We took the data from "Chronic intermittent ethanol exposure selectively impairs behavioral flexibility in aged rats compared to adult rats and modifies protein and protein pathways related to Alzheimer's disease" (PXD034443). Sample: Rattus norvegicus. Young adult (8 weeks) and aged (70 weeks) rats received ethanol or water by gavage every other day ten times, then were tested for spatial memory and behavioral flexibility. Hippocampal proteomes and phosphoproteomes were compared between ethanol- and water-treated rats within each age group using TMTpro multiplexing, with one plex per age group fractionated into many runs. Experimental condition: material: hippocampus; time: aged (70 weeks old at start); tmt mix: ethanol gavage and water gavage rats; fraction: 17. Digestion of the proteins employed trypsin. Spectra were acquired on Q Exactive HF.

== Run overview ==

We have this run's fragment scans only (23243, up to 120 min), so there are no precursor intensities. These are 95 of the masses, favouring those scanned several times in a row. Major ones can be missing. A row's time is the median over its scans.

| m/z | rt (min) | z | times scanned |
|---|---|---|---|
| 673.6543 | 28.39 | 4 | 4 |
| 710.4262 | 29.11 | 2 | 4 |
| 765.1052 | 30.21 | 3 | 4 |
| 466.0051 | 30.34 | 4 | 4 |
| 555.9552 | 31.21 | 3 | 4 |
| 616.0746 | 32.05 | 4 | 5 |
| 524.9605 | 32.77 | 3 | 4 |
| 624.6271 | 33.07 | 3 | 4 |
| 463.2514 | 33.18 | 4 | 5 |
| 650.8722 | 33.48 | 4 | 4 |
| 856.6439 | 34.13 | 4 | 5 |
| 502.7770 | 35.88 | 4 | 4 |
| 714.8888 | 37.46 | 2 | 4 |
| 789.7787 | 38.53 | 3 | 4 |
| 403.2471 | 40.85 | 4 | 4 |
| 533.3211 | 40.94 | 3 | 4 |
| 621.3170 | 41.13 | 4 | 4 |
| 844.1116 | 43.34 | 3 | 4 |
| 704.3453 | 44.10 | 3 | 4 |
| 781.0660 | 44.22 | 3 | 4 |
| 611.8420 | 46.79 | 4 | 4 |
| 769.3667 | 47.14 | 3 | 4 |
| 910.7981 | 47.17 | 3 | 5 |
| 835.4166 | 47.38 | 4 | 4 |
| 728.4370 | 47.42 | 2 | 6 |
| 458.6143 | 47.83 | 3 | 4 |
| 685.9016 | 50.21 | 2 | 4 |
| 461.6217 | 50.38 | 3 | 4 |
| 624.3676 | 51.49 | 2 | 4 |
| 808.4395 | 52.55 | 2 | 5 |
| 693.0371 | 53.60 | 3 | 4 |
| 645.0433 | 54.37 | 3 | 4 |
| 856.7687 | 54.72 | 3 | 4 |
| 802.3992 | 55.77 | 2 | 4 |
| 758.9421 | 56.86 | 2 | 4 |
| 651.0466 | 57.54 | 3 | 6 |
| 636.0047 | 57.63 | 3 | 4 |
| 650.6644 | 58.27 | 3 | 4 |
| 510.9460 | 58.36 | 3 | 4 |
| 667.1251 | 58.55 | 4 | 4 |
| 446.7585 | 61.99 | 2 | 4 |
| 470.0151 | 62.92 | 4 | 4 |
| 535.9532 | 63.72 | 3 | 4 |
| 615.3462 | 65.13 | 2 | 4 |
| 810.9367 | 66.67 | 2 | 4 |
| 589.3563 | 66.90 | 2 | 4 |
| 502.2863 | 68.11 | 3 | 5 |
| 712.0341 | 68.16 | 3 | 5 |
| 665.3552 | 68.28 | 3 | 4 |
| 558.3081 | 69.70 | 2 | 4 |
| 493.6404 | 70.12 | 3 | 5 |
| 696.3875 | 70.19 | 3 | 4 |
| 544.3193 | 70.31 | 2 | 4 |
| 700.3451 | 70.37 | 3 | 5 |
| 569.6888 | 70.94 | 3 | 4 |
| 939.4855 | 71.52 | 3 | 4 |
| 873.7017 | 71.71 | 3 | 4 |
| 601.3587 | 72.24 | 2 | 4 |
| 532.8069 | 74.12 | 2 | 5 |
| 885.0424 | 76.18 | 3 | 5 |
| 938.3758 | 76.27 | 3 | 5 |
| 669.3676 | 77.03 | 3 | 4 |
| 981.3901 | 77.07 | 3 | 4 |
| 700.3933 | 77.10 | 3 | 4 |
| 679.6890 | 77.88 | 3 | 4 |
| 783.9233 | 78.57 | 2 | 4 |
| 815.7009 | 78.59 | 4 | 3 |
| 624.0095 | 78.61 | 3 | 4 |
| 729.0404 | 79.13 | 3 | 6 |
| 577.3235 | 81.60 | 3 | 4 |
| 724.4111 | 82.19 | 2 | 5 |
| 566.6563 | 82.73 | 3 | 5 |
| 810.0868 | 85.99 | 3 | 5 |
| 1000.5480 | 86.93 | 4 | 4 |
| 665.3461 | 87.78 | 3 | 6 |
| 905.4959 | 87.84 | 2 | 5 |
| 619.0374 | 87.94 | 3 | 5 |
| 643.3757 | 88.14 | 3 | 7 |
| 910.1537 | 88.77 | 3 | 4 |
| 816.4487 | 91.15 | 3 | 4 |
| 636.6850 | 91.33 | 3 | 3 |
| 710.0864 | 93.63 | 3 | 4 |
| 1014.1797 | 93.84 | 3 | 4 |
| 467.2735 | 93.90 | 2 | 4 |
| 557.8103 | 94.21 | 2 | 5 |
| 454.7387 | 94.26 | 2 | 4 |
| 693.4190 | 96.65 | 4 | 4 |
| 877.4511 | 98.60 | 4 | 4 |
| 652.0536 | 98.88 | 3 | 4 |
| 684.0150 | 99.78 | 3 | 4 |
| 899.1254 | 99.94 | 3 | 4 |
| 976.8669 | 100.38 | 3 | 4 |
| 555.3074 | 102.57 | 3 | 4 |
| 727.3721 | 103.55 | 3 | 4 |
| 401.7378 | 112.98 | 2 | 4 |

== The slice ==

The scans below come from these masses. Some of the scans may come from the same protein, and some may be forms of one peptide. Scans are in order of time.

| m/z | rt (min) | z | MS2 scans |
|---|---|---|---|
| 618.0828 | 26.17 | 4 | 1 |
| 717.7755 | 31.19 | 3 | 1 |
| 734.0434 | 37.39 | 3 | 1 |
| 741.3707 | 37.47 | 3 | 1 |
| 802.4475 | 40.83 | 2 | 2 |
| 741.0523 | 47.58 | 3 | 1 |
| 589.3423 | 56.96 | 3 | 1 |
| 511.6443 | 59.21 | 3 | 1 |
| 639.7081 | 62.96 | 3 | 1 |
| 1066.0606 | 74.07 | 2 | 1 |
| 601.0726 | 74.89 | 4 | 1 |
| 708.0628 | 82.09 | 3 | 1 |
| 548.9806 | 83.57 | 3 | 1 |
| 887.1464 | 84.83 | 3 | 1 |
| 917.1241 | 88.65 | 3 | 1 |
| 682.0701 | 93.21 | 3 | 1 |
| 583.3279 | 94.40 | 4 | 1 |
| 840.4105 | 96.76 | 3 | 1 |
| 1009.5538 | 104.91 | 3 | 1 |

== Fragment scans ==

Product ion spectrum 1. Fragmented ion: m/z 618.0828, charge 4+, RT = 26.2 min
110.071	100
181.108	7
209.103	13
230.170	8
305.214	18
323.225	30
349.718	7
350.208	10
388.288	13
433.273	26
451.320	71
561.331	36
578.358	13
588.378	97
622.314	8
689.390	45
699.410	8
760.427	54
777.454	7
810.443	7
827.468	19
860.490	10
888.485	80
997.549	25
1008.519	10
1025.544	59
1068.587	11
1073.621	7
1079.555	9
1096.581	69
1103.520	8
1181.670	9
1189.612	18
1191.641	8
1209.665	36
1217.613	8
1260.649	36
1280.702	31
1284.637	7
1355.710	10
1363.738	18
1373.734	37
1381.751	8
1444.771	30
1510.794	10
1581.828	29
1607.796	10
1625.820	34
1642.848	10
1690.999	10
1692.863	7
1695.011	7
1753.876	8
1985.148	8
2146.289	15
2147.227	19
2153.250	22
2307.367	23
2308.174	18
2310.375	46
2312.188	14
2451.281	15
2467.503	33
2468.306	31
Likeliest peptide: (+304.21)-QQQAQHAIATEDQQHK(+304.21), probability 0.99
Source protein: Serine/threonine-protein kinase mTOR (Mtor, P42346)
Fragment matches: y1 451.320, y2 588.378, y7 1189.612, y8 1260.649, y9 1373.734, y10 1444.771, y11 1581.828, b1 433.273, b2 561.331, b3 689.390, b4 760.427, b5 888.485, b6 1025.544, b7 1096.581, b8 1209.665, b9 1280.702, b10 1381.751, b11 1510.794, b12 1625.820, b13 1753.876, y3-NH3 699.410, y3-NH3++ 350.208, y4-NH3 827.468, y8-NH3++ 622.314, y12-NH3 1692.863, b6-NH3 1008.519, b7-NH3 1079.555, b10-H2O 1363.738, b12-H2O 1607.796, a5 860.490, a6 997.549, a7 1068.587, a8 1181.670, int. HA-CO 181.108, int. HA 209.103, Imm-H 110.071, cleaved tag 305.214

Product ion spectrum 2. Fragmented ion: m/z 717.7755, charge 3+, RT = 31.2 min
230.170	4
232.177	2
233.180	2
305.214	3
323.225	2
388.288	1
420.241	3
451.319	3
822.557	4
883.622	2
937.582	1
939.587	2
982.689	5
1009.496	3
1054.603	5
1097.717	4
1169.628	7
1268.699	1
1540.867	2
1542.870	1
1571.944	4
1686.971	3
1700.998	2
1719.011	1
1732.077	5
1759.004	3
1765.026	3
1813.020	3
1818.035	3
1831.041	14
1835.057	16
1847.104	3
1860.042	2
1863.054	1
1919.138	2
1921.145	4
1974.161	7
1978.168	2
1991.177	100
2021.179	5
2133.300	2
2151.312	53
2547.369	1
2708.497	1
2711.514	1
Likeliest peptide: (+304.21)-DSK(+304.21)DDVK(+304.21)K(+304.21), probability 0.90
Source protein: Scaffold attachment factor B1 (Safb, O88453)
Fragment matches: y1 451.319, y2 883.622, y3 982.689, y4 1097.717, y7 1732.077, b1 420.241, b4 1054.603, b5 1169.628, b6 1268.699, b7 1700.998, precursor 2151.312, cleaved tag 305.214

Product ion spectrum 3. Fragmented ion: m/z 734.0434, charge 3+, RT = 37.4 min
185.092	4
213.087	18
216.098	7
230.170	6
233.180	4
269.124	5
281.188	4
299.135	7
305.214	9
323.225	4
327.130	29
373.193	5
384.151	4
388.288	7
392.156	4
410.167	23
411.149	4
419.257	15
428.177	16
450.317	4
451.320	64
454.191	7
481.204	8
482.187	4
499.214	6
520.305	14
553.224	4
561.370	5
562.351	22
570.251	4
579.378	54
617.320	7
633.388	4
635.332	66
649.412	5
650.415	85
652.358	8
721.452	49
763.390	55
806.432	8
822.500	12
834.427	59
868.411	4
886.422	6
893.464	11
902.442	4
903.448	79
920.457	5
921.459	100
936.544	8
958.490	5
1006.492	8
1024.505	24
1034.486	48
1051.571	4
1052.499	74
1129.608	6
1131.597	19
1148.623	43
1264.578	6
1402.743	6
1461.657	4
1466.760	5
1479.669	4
Likeliest peptide: (+304.21)-NTDQASMPDNTAAQK(+304.21), probability 0.99
Source protein: Myosin-9 (Myh9, Q62812) (or a close relative)
Fragment matches: y1 451.320, y2 579.378, y3 650.415, y4 721.452, y5 822.500, y6 936.544, y7 1051.571, y8 1148.623, b1 419.257, b2 520.305, b3 635.332, b4 763.390, b5 834.427, b6 921.459, b7 1052.499, b9 1264.578, b11 1479.669, y2-H2O 561.370, y2-NH3 562.351, y3-NH3 633.388, y8-NH3 1131.597, b3-H2O 617.320, b6-H2O 903.448, b7-H2O 1034.486, b11-H2O 1461.657, a5 806.432, a6 893.464, a7 1024.505, int. PD-CO 185.092, int. PD 213.087, int. NT 216.098, int. PDN 327.130, int. PDNT 428.177, int. PDNTA 499.214, int. PDNTAA 570.251, cleaved tag 305.214

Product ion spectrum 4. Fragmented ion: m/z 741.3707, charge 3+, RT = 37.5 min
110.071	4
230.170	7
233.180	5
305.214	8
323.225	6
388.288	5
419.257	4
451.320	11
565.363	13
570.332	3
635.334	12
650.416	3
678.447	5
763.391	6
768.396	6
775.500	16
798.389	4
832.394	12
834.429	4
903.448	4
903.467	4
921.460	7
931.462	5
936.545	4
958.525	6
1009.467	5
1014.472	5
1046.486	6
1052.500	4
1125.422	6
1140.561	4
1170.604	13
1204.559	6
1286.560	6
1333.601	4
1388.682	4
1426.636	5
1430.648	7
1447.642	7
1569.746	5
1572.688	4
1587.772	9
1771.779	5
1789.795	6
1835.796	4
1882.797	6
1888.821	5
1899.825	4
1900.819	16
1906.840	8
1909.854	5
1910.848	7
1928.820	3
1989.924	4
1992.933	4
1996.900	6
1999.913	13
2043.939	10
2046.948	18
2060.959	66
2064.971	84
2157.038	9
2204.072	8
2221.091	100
Compared with scan 3, this peptide measures about 21.98 Da heavier. The peaks in common include that scan's b3, b4, b5, b6, b7, y1, y3 and y6. Moved by the same mass: that scan's b9 to 1286.560, y8 to 1170.604.
Likeliest peptide: (+304.21)-NTDQASMPDNTAAQK(+304.21), carrying a sodium ion in place of a proton (+21.982 Da) at an undetermined site, probability 0.90
Source protein: Myosin-9 (Myh9, Q62812) (or a close relative)
Fragment matches: y1 451.320, y3 650.416, y6 936.545, y8 1170.604, y10 1388.682, y12 1587.772, b1 419.257, b3 635.334, b4 763.391, b5 834.429, b6 921.460, b7 1052.500, b9 1286.560, b12 1572.688, b14 1771.779, b6-H2O 903.448, cleaved tag 305.214

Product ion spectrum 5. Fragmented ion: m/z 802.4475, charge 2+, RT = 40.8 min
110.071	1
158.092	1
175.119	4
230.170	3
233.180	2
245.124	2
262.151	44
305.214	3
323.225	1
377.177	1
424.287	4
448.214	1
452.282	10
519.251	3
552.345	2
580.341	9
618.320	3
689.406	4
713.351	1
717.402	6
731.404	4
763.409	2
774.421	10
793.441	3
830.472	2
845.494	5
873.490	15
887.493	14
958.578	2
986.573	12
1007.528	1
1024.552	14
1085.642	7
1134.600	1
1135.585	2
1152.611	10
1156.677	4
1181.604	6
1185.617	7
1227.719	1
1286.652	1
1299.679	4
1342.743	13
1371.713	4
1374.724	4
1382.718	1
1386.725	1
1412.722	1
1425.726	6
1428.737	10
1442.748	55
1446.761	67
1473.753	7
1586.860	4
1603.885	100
Likeliest peptide: (+304.21)-FQHGVIVAADSR, probability 0.99
Source protein: Proteasome subunit beta type-5 (Psmb5, P28075)
Fragment matches: y1 175.119, y2 262.151, y3 377.177, y4 448.214, y5 519.251, y6 618.320, y7 731.404, y8 830.472, y9 887.493, y10 1024.552, y11 1152.611, b1 452.282, b2 580.341, b3 717.402, b4 774.421, b5 873.490, b6 986.573, b7 1085.642, b8 1156.677, b9 1227.719, b10 1342.743, y1-NH3 158.092, y2-NH3 245.124, y10-NH3 1007.528, y11-H2O 1134.600, y11-NH3 1135.585, a1 424.287, a2 552.345, a3 689.406, a5 845.494, a6 958.578, precursor-H2O++ 793.441, precursor 1603.885, Imm-H 110.071, cleaved tag 305.214

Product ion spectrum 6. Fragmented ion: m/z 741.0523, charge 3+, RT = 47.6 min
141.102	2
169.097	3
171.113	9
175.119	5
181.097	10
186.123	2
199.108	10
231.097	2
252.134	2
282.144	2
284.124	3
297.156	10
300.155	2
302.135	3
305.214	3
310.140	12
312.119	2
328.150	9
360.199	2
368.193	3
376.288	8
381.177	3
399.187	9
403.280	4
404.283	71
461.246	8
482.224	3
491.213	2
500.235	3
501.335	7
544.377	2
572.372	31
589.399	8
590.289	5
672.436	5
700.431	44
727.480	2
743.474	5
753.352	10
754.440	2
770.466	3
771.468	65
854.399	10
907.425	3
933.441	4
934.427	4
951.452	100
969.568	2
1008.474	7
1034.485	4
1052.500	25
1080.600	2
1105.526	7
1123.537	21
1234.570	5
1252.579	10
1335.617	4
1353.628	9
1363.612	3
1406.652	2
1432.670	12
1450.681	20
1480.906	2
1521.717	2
Likeliest peptide: (+304.21)-VPAQAPTEATPTYETGQR, probability 0.99
Source protein: Tuberin (Tsc2, P49816)
Fragment matches: y1 175.119, y3 360.199, y4 461.246, y5 590.289, y6 753.352, y7 854.399, y8 951.452, y9 1052.500, y10 1123.537, y11 1252.579, y12 1353.628, y13 1450.681, y14 1521.717, b1 404.283, b2 501.335, b3 572.372, b4 700.431, b5 771.468, b7 969.568, y8-H2O 933.441, y8-NH3 934.427, y9-H2O 1034.485, y10-H2O 1105.526, y11-H2O 1234.570, y12-H2O 1335.617, y13-H2O 1432.670, b5-NH3 754.440, b8-H2O 1080.600, a1 376.288, a3 544.377, a4 672.436, a5 743.474, int. PA-CO 141.102, int. PA 169.097, int. PT-CO 171.113, int. PT-H2O 181.097, int. PT 199.108, int. TE 231.097, int. TPT-H2O 282.144, int. TEA-H2O 284.124, int. PAQ 297.156, int. TPT 300.155, int. TEA 302.135, int. PTE-H2O 310.140, int. PTE 328.150, int. PAQA 368.193, int. APTE 399.187, int. PTYE 491.213, int. PTEAT 500.235, cleaved tag 305.214

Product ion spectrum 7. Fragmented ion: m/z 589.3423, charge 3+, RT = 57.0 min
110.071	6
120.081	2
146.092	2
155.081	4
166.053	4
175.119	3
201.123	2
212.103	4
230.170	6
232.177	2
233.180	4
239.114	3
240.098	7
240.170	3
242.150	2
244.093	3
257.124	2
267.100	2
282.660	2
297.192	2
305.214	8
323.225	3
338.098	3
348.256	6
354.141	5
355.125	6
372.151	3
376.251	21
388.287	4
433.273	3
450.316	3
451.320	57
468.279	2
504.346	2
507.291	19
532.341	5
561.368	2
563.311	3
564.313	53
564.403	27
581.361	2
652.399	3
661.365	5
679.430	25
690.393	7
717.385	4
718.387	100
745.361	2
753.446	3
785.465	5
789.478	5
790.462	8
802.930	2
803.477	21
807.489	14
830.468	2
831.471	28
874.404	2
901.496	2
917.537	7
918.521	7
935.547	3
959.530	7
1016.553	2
Likeliest peptide: (+304.21)-AMGPGIQQDIK(+304.21), probability 0.99
Source protein: Serine/threonine-protein kinase mTOR (Mtor, P42346)
Fragment matches: y1 451.320, y2 564.403, y3 679.430, y4 807.489, y5 935.547, y5++ 468.279, b1 376.251, b2 507.291, b3 564.313, b4 661.365, b5 718.387, b6 831.471, b7 959.530, y4-H2O 789.478, y4-NH3 790.462, y5-H2O 917.537, y5-NH3 918.521, a1 348.256, a5 690.393, a6 803.477, int. GP 155.081, int. GPG 212.103, int. IQ 242.150, int. QD 244.093, int. QQ 257.124, int. QQD 372.151, cleaved tag 305.214

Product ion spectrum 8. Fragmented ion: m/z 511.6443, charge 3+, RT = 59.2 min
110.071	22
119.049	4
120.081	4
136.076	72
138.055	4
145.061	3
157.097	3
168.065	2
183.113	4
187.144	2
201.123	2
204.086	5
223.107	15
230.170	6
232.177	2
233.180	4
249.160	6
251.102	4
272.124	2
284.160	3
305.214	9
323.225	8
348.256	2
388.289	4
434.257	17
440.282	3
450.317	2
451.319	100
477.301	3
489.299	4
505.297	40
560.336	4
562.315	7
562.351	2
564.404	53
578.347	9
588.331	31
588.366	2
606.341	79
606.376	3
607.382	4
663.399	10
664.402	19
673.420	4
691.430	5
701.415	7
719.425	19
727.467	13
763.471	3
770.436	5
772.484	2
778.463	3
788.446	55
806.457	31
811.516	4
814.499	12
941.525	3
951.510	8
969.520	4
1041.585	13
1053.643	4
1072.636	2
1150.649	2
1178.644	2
Likeliest peptide: (+304.21)-EATISYIK(+304.21), probability 0.99
Source protein: Phosphatidylinositol 4,5-bisphosphate 3-kinase catalytic subunit beta isoform (Pik3cb, Q9Z1L0)
Fragment matches: y1 451.319, y2 564.404, y3 727.467, y4 814.499, b1 434.257, b2 505.297, b3 606.341, b4 719.425, b5 806.457, b6 969.520, b3-H2O 588.331, b4-H2O 701.415, b5-H2O 788.446, b6-H2O 951.510, a2 477.301, a3 578.347, a4 691.430, a5 778.463, a6 941.525, int. IS-H2O 183.113, int. IS 201.123, int. SY-CO 223.107, int. SY 251.102, Imm-Y 136.076, cleaved tag 305.214

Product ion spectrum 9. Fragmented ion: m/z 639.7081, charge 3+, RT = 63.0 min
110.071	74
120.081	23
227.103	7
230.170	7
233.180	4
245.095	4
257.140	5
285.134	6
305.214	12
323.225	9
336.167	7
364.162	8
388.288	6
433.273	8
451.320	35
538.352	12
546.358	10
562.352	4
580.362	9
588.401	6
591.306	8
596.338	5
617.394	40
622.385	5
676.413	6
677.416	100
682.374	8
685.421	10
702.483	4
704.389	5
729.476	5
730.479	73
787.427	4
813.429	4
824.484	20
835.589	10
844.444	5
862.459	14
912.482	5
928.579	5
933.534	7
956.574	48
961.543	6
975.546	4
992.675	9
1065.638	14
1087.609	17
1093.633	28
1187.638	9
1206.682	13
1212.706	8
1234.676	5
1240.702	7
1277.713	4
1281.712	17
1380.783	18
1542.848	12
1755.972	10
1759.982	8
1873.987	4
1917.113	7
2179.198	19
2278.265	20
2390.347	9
Likeliest peptide: (+304.21)-QLALPEHFPEK(+304.21), probability 0.99
Source protein: Potassium channel tetramerization domain containing 8 (Kctd8, A0ABK0LAW4)
Fragment matches: y1 451.320, y2 580.362, y3 677.416, y4 824.484, y5 961.543, y7 1187.638, b1 433.273, b2 546.358, b3 617.394, b4 730.479, b6 956.574, b7 1093.633, b8 1240.702, y2-H2O 562.352, a4 702.483, a6 928.579, a7 1065.638, a8 1212.706, precursor 1917.113, int. PE 227.103, int. HF-CO 257.140, int. HF 285.134, int. PEH 364.162, Imm-H 110.071, Imm-F 120.081, cleaved tag 305.214

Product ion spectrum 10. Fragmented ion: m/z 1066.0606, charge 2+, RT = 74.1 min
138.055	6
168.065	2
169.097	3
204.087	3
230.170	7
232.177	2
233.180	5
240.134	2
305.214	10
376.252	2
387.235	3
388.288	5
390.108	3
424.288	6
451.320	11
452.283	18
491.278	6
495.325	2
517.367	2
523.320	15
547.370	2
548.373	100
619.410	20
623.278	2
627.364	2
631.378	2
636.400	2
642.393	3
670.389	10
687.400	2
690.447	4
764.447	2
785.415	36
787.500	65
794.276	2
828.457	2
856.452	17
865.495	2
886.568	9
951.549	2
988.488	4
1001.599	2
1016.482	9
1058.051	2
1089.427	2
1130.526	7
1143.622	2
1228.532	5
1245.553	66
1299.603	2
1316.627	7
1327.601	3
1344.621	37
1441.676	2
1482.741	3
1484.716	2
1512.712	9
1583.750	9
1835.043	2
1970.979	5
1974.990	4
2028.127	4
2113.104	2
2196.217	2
Likeliest peptide: (+304.21)-FAFDAC(+57.02)NDVPAAPK(+304.21), probability 0.99
Source protein: Scaffold attachment factor B1 (Safb, O88453)
Fragment matches: y1 451.320, y2 548.373, y3 619.410, y4 690.447, y5 787.500, y6 886.568, y7 1001.599, b1 452.283, b2 523.320, b3 670.389, b4 785.415, b5 856.452, b6 1016.482, b7 1130.526, b8 1245.553, b9 1344.621, b10 1441.676, b11 1512.712, b12 1583.750, b8-NH3 1228.532, b9-NH3 1327.601, a1 424.288, a2 495.325, a3 642.393, a5 828.457, a6 988.488, a9 1316.627, a11 1484.716, int. PA 169.097, int. PAA 240.134, int. C(+57.02)ND 390.108, cleaved tag 305.214

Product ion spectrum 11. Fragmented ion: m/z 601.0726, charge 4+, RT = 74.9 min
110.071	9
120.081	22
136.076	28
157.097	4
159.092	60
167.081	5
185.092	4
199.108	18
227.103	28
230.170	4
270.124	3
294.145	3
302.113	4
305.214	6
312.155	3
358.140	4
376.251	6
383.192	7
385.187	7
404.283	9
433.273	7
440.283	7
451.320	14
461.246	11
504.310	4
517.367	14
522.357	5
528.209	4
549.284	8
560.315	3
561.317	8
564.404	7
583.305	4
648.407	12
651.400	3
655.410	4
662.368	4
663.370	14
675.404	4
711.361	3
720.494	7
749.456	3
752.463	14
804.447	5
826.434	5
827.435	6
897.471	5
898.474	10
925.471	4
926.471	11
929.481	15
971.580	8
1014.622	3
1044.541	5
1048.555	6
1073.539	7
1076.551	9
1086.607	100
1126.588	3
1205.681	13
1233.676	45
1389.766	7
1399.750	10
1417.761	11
Likeliest peptide: (+304.21)-VLMYGTELDADHPGFK(+304.21), probability 0.90
Source protein: Tryptophan 5-hydroxylase 2 (Tph2, Q8CGU9)
Fragment matches: y1 451.320, y3 655.410, y4 752.463, b1 404.283, b2 517.367, b3 648.407, Imm-H 110.071, Imm-F 120.081, Imm-Y 136.076, cleaved tag 305.214

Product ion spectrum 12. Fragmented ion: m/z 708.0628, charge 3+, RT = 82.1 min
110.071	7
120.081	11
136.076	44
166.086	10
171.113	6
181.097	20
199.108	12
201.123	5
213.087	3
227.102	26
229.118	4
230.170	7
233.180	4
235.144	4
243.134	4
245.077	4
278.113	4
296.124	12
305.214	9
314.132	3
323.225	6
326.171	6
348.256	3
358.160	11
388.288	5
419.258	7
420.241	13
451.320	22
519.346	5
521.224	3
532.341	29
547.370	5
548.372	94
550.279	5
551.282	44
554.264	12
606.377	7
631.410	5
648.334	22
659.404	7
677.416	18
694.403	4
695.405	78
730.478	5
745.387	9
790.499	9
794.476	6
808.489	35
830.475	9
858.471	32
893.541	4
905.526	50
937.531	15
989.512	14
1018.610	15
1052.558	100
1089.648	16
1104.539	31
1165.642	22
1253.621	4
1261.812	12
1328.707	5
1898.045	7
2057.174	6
Likeliest peptide: (+304.21)-NIYLEDIYVM(+15.99)PK(+304.21), probability 0.99
Source protein: Spermidine/spermine N1-acetyltransferase family member 2 (Sat2, A0A0G2K1J8)
Fragment matches: y1 451.320, y2 548.372, y4 794.476, b1 419.258, b2 532.341, b3 695.405, b4 808.489, b5 937.531, b6 1052.558, b7 1165.642, b8 1328.707, y3-CH4SO 631.410, y4-CH4SO 730.478, y5-CH4SO 893.541, int. DI-CO 201.123, int. DI 229.118, int. LE 243.134, int. ED 245.077, int. LED 358.160, int. YLED 521.224, Imm-Y 136.076, cleaved tag 305.214

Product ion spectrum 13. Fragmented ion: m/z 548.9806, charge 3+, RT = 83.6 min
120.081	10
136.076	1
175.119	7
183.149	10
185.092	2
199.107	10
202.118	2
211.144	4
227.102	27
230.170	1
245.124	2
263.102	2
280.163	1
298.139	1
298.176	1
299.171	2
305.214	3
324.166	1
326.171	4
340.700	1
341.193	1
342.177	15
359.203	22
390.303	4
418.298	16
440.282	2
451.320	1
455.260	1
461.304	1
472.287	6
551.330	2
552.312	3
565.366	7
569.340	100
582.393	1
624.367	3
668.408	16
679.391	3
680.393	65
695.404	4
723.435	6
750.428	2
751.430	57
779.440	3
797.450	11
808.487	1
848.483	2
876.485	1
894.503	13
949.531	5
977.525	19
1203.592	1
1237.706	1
Likeliest peptide: (+304.21)-LFDAPEVPLPSR, probability 0.99
Source protein: Serine/threonine-protein kinase mTOR (Mtor, P42346)
Fragment matches: y1 175.119, y3 359.203, y4 472.287, y5 569.340, y6 668.408, y7 797.450, y8 894.503, b1 418.298, b2 565.366, b3 680.393, b4 751.430, b5 848.483, b6 977.525, y2-NH3 245.124, y3-H2O 341.193, y3-NH3 342.177, y4-NH3 455.260, y5-H2O 551.330, y5-NH3 552.312, y7-H2O 779.440, y8-H2O 876.485, a1 390.303, a4 723.435, a6 949.531, int. PL-CO 183.149, int. PS 185.092, int. PE-CO 199.107, int. PL 211.144, int. PE 227.102, int. FD 263.102, int. APE 298.139, int. LPS 298.176, int. PEV 326.171, Imm-F 120.081, cleaved tag 305.214

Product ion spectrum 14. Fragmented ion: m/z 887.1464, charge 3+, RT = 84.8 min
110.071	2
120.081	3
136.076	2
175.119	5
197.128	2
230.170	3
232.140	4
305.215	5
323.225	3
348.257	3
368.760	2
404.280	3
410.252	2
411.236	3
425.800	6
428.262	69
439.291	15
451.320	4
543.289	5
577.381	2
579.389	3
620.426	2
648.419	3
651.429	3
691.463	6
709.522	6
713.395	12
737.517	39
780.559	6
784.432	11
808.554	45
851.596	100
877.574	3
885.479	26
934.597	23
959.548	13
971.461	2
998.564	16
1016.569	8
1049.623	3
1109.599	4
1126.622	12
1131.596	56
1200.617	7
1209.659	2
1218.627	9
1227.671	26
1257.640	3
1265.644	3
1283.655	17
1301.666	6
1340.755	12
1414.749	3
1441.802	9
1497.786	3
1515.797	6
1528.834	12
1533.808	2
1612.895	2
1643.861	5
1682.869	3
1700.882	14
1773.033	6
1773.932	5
Likeliest peptide: (+304.21)-K(+304.21)AC(+47.98)GDSTLTQITAGLDPVGR, probability 0.90
Source protein: Guanine nucleotide-binding protein G(I)/G(S)/G(T) subunit beta-2 (Gnb2, P54313)
Fragment matches: y1 175.119, y2 232.140, y4 428.262, y5 543.289, y7 713.395, y8 784.432, y9 885.479, y10 998.564, y11 1126.622, y12 1227.671, y13 1340.755, y14 1441.802, y15 1528.834, y16 1643.861, y17 1700.882, b1 737.517, b2 808.554, b3 959.548, b4 1016.569, b5 1131.596, b6 1218.627, b9 1533.808, y4-H2O 410.252, y4-NH3 411.236, y11-NH3 1109.599, y12-H2O 1209.659, y17-H2O 1682.869, b6-H2O 1200.617, b7-H2O 1301.666, b8-H2O 1414.749, b9-H2O 1515.797, a1 709.522, a2 780.559, int. PV 197.128, cleaved tag 305.215

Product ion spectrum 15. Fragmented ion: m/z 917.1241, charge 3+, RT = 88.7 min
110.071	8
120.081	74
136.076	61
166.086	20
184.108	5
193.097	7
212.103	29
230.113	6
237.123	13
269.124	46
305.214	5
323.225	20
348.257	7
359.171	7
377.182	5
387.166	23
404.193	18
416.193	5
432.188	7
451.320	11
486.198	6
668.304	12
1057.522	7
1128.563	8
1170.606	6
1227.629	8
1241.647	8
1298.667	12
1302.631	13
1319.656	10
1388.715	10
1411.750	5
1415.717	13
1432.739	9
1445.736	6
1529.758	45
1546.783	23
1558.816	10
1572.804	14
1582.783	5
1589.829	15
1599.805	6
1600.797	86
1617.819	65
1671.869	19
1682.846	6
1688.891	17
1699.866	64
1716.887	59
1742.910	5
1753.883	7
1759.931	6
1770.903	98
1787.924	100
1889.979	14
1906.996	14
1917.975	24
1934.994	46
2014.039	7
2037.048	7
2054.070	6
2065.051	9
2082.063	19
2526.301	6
Likeliest peptide: (+304.21)-QTFIGHESDINAVAFFPNGYAF, probability 0.90
Source protein: Guanine nucleotide-binding protein G(I)/G(S)/G(T) subunit beta-2 (Gnb2, P54313)
Fragment matches: y1 166.086, y2 237.123, y6 668.304, b9 1319.656, b10 1432.739, b11 1546.783, b12 1617.819, b13 1716.887, b14 1787.924, b15 1934.994, b16 2082.063, b9-NH3 1302.631, b10-NH3 1415.717, b11-NH3 1529.758, b12-H2O 1599.805, b12-NH3 1600.797, b13-NH3 1699.866, b14-NH3 1770.903, b15-NH3 1917.975, b16-NH3 2065.051, a12 1589.829, a13 1688.891, a14 1759.931, a15 1906.996, a16 2054.070, int. PN-CO 184.108, int. PN 212.103, int. PNG 269.124, int. FPN 359.171, int. FPNG 416.193, int. PNGY 432.188, Imm-H 110.071, Imm-F 120.081, Imm-Y 136.076, cleaved tag 305.214

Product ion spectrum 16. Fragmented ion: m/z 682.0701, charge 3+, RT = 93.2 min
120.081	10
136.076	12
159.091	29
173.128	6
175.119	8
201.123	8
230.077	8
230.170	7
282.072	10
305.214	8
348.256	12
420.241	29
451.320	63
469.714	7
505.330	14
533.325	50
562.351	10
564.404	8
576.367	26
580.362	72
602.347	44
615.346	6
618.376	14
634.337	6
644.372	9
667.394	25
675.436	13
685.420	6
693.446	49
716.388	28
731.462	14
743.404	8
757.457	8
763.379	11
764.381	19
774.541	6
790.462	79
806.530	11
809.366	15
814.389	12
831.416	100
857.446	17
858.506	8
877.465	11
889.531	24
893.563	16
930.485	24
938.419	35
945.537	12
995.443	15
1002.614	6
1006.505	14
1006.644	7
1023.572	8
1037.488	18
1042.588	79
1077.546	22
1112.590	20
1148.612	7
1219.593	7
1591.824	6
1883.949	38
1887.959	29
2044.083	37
Likeliest peptide: unknown

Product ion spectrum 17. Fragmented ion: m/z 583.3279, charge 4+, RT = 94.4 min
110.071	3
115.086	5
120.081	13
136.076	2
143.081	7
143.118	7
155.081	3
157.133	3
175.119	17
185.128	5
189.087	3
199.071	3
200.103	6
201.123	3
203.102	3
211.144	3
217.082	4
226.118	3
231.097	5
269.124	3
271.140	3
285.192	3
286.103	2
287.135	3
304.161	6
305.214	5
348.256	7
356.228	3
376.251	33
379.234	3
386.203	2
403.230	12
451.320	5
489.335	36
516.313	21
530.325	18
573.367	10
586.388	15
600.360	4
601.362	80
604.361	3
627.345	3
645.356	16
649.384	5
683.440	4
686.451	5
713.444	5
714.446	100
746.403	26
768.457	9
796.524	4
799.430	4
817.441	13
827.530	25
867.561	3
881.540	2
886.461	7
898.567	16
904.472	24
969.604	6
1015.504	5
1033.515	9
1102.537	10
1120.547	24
Likeliest peptide: (+304.21)-APGALLAAAGLSESATEIVER, probability 0.99
Source protein: Vacuolar protein sorting-associated protein 51 homolog (Vps51, A6HZC7)
Fragment matches: y1 175.119, y2 304.161, y3 403.230, y4 516.313, y5 645.356, y6 746.403, y7 817.441, y8 904.472, y9 1033.515, y10 1120.547, b1 376.251, b3 530.325, b4 601.362, b5 714.446, b6 827.530, b7 898.567, b8 969.604, y2-NH3 287.135, y3-NH3 386.203, y5-H2O 627.345, y7-H2O 799.430, y8-H2O 886.461, y9-H2O 1015.504, y10-H2O 1102.537, a1 348.256, a4 573.367, a5 686.451, int. AA-CO 115.086, int. AA 143.081, int. PG 155.081, int. AL-CO 157.133, int. AL 185.128, int. SE-CO 189.087, int. SE-H2O 199.071, int. AAG 200.103, int. LS 201.123, int. TE-CO 203.102, int. SE 217.082, int. PGA 226.118, int. TE 231.097, int. AAAG 271.140, cleaved tag 305.214

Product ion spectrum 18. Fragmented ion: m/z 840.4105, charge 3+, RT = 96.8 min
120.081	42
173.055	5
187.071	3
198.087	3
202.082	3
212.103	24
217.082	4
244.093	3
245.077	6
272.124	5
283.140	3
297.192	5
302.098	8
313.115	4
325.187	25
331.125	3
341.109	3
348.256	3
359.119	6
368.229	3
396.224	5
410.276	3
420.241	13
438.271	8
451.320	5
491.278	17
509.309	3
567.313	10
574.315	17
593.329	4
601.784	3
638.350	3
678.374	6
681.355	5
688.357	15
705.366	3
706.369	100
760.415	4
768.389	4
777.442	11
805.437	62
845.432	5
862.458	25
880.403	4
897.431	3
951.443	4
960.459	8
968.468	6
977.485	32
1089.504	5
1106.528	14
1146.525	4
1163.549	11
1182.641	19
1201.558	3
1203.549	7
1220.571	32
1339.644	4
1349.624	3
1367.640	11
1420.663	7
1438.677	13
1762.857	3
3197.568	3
Likeliest peptide: no peptide assigned

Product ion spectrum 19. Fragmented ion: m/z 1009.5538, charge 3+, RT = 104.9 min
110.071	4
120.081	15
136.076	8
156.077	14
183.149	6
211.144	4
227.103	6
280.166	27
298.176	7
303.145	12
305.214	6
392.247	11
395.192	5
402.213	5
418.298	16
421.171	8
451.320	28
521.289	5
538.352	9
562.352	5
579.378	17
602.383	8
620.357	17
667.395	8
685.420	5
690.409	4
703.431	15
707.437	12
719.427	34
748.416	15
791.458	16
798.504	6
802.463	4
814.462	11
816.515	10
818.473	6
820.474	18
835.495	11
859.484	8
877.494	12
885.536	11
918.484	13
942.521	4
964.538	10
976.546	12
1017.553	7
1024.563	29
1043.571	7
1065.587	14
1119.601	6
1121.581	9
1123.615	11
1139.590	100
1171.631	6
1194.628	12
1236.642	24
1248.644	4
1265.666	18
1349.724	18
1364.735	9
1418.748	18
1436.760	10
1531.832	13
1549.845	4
Likeliest peptide: (+304.21)-TDVVTGFDPLSLLVAETEQQQK(+304.21), probability 0.99
Source protein: DENN domain containing 4A (Dennd4a, D4A518)
Fragment matches: y1 451.320, y2 579.378, y3 707.437, y4 835.495, y5 964.538, y6 1065.587, y7 1194.628, y8 1265.666, y9 1364.735, b2 521.289, b3 620.357, b4 719.427, b5 820.474, b6 877.494, b7 1024.563, b8 1139.590, b9 1236.642, b10 1349.724, b11 1436.760, b12 1549.845, y2-NH3 562.352, y3-NH3 690.409, y4-NH3 818.473, y8-NH3 1248.644, b5-H2O 802.463, b6-H2O 859.484, b8-H2O 1121.581, b11-H2O 1418.748, b12-H2O 1531.832, int. PL-CO 183.149, int. PL 211.144, int. PLS-H2O 280.166, int. PLS 298.176, int. TGFD 421.171, Imm-F 120.081, cleaved tag 305.214

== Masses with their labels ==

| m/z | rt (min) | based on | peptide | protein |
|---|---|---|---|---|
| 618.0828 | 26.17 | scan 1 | (+304.21)-QQQAQHAIATEDQQHK(+304.21) | Mtor |
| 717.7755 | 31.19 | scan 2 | (+304.21)-DSK(+304.21)DDVK(+304.21)K(+304.21) | Safb |
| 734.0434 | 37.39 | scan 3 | (+304.21)-NTDQASMPDNTAAQK(+304.21) | Myh9 (or a close relative) |
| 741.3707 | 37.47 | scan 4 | (+304.21)-NTDQASMPDNTAAQK(+304.21) and a sodium ion in place of a proton (+21.982 Da), position not fixed by the fragments | Myh9 (or a close relative) |
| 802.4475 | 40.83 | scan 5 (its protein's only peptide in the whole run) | (+304.21)-FQHGVIVAADSR | Psmb5 (rests on one peptide) |
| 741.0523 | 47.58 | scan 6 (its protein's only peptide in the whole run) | (+304.21)-VPAQAPTEATPTYETGQR | Tsc2 (rests on one peptide) |
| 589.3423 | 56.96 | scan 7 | (+304.21)-AMGPGIQQDIK(+304.21) | Mtor |
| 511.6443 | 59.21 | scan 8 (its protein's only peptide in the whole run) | (+304.21)-EATISYIK(+304.21) | Pik3cb (rests on one peptide) |
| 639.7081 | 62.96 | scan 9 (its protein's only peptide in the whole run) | (+304.21)-QLALPEHFPEK(+304.21) | Kctd8 (rests on one peptide) |
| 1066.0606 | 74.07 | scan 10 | (+304.21)-FAFDAC(+57.02)NDVPAAPK(+304.21) | Safb |
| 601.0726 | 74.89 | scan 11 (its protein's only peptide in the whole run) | (+304.21)-VLMYGTELDADHPGFK(+304.21) | Tph2 (rests on one peptide) |
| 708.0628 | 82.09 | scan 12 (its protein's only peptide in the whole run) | (+304.21)-NIYLEDIYVM(+15.99)PK(+304.21) | Sat2 (rests on one peptide) |
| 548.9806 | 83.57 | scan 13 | (+304.21)-LFDAPEVPLPSR | Mtor |
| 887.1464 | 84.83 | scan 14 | (+304.21)-K(+304.21)AC(+47.98)GDSTLTQITAGLDPVGR | Gnb2 |
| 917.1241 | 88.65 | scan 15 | (+304.21)-QTFIGHESDINAVAFFPNGYAF | Gnb2 |
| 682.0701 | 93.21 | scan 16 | no label | - |
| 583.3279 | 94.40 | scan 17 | (+304.21)-APGALLAAAGLSESATEIVER | Vps51 |
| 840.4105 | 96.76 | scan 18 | no label | - |
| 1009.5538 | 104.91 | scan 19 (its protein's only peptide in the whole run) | (+304.21)-TDVVTGFDPLSLLVAETEQQQK(+304.21) | Dennd4a (rests on one peptide) |

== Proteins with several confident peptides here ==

- Scans 1, 7 and 13: 3 peptides of Serine/threonine-protein kinase mTOR (Mtor, P42346). These scans cover residues 492-502, 1121-1132 and 1725-1740 of its 2549 residues.
- Scans 2 and 10: 2 peptides of Scaffold attachment factor B1 (Safb, O88453). These scans cover residues 371-392 of its 931 residues.
- Scans 14 and 15: 2 peptides of Guanine nucleotide-binding protein G(I)/G(S)/G(T) subunit beta-2 (Gnb2, P54313). These scans cover residues 23-42 and 220-241 of its 340 residues.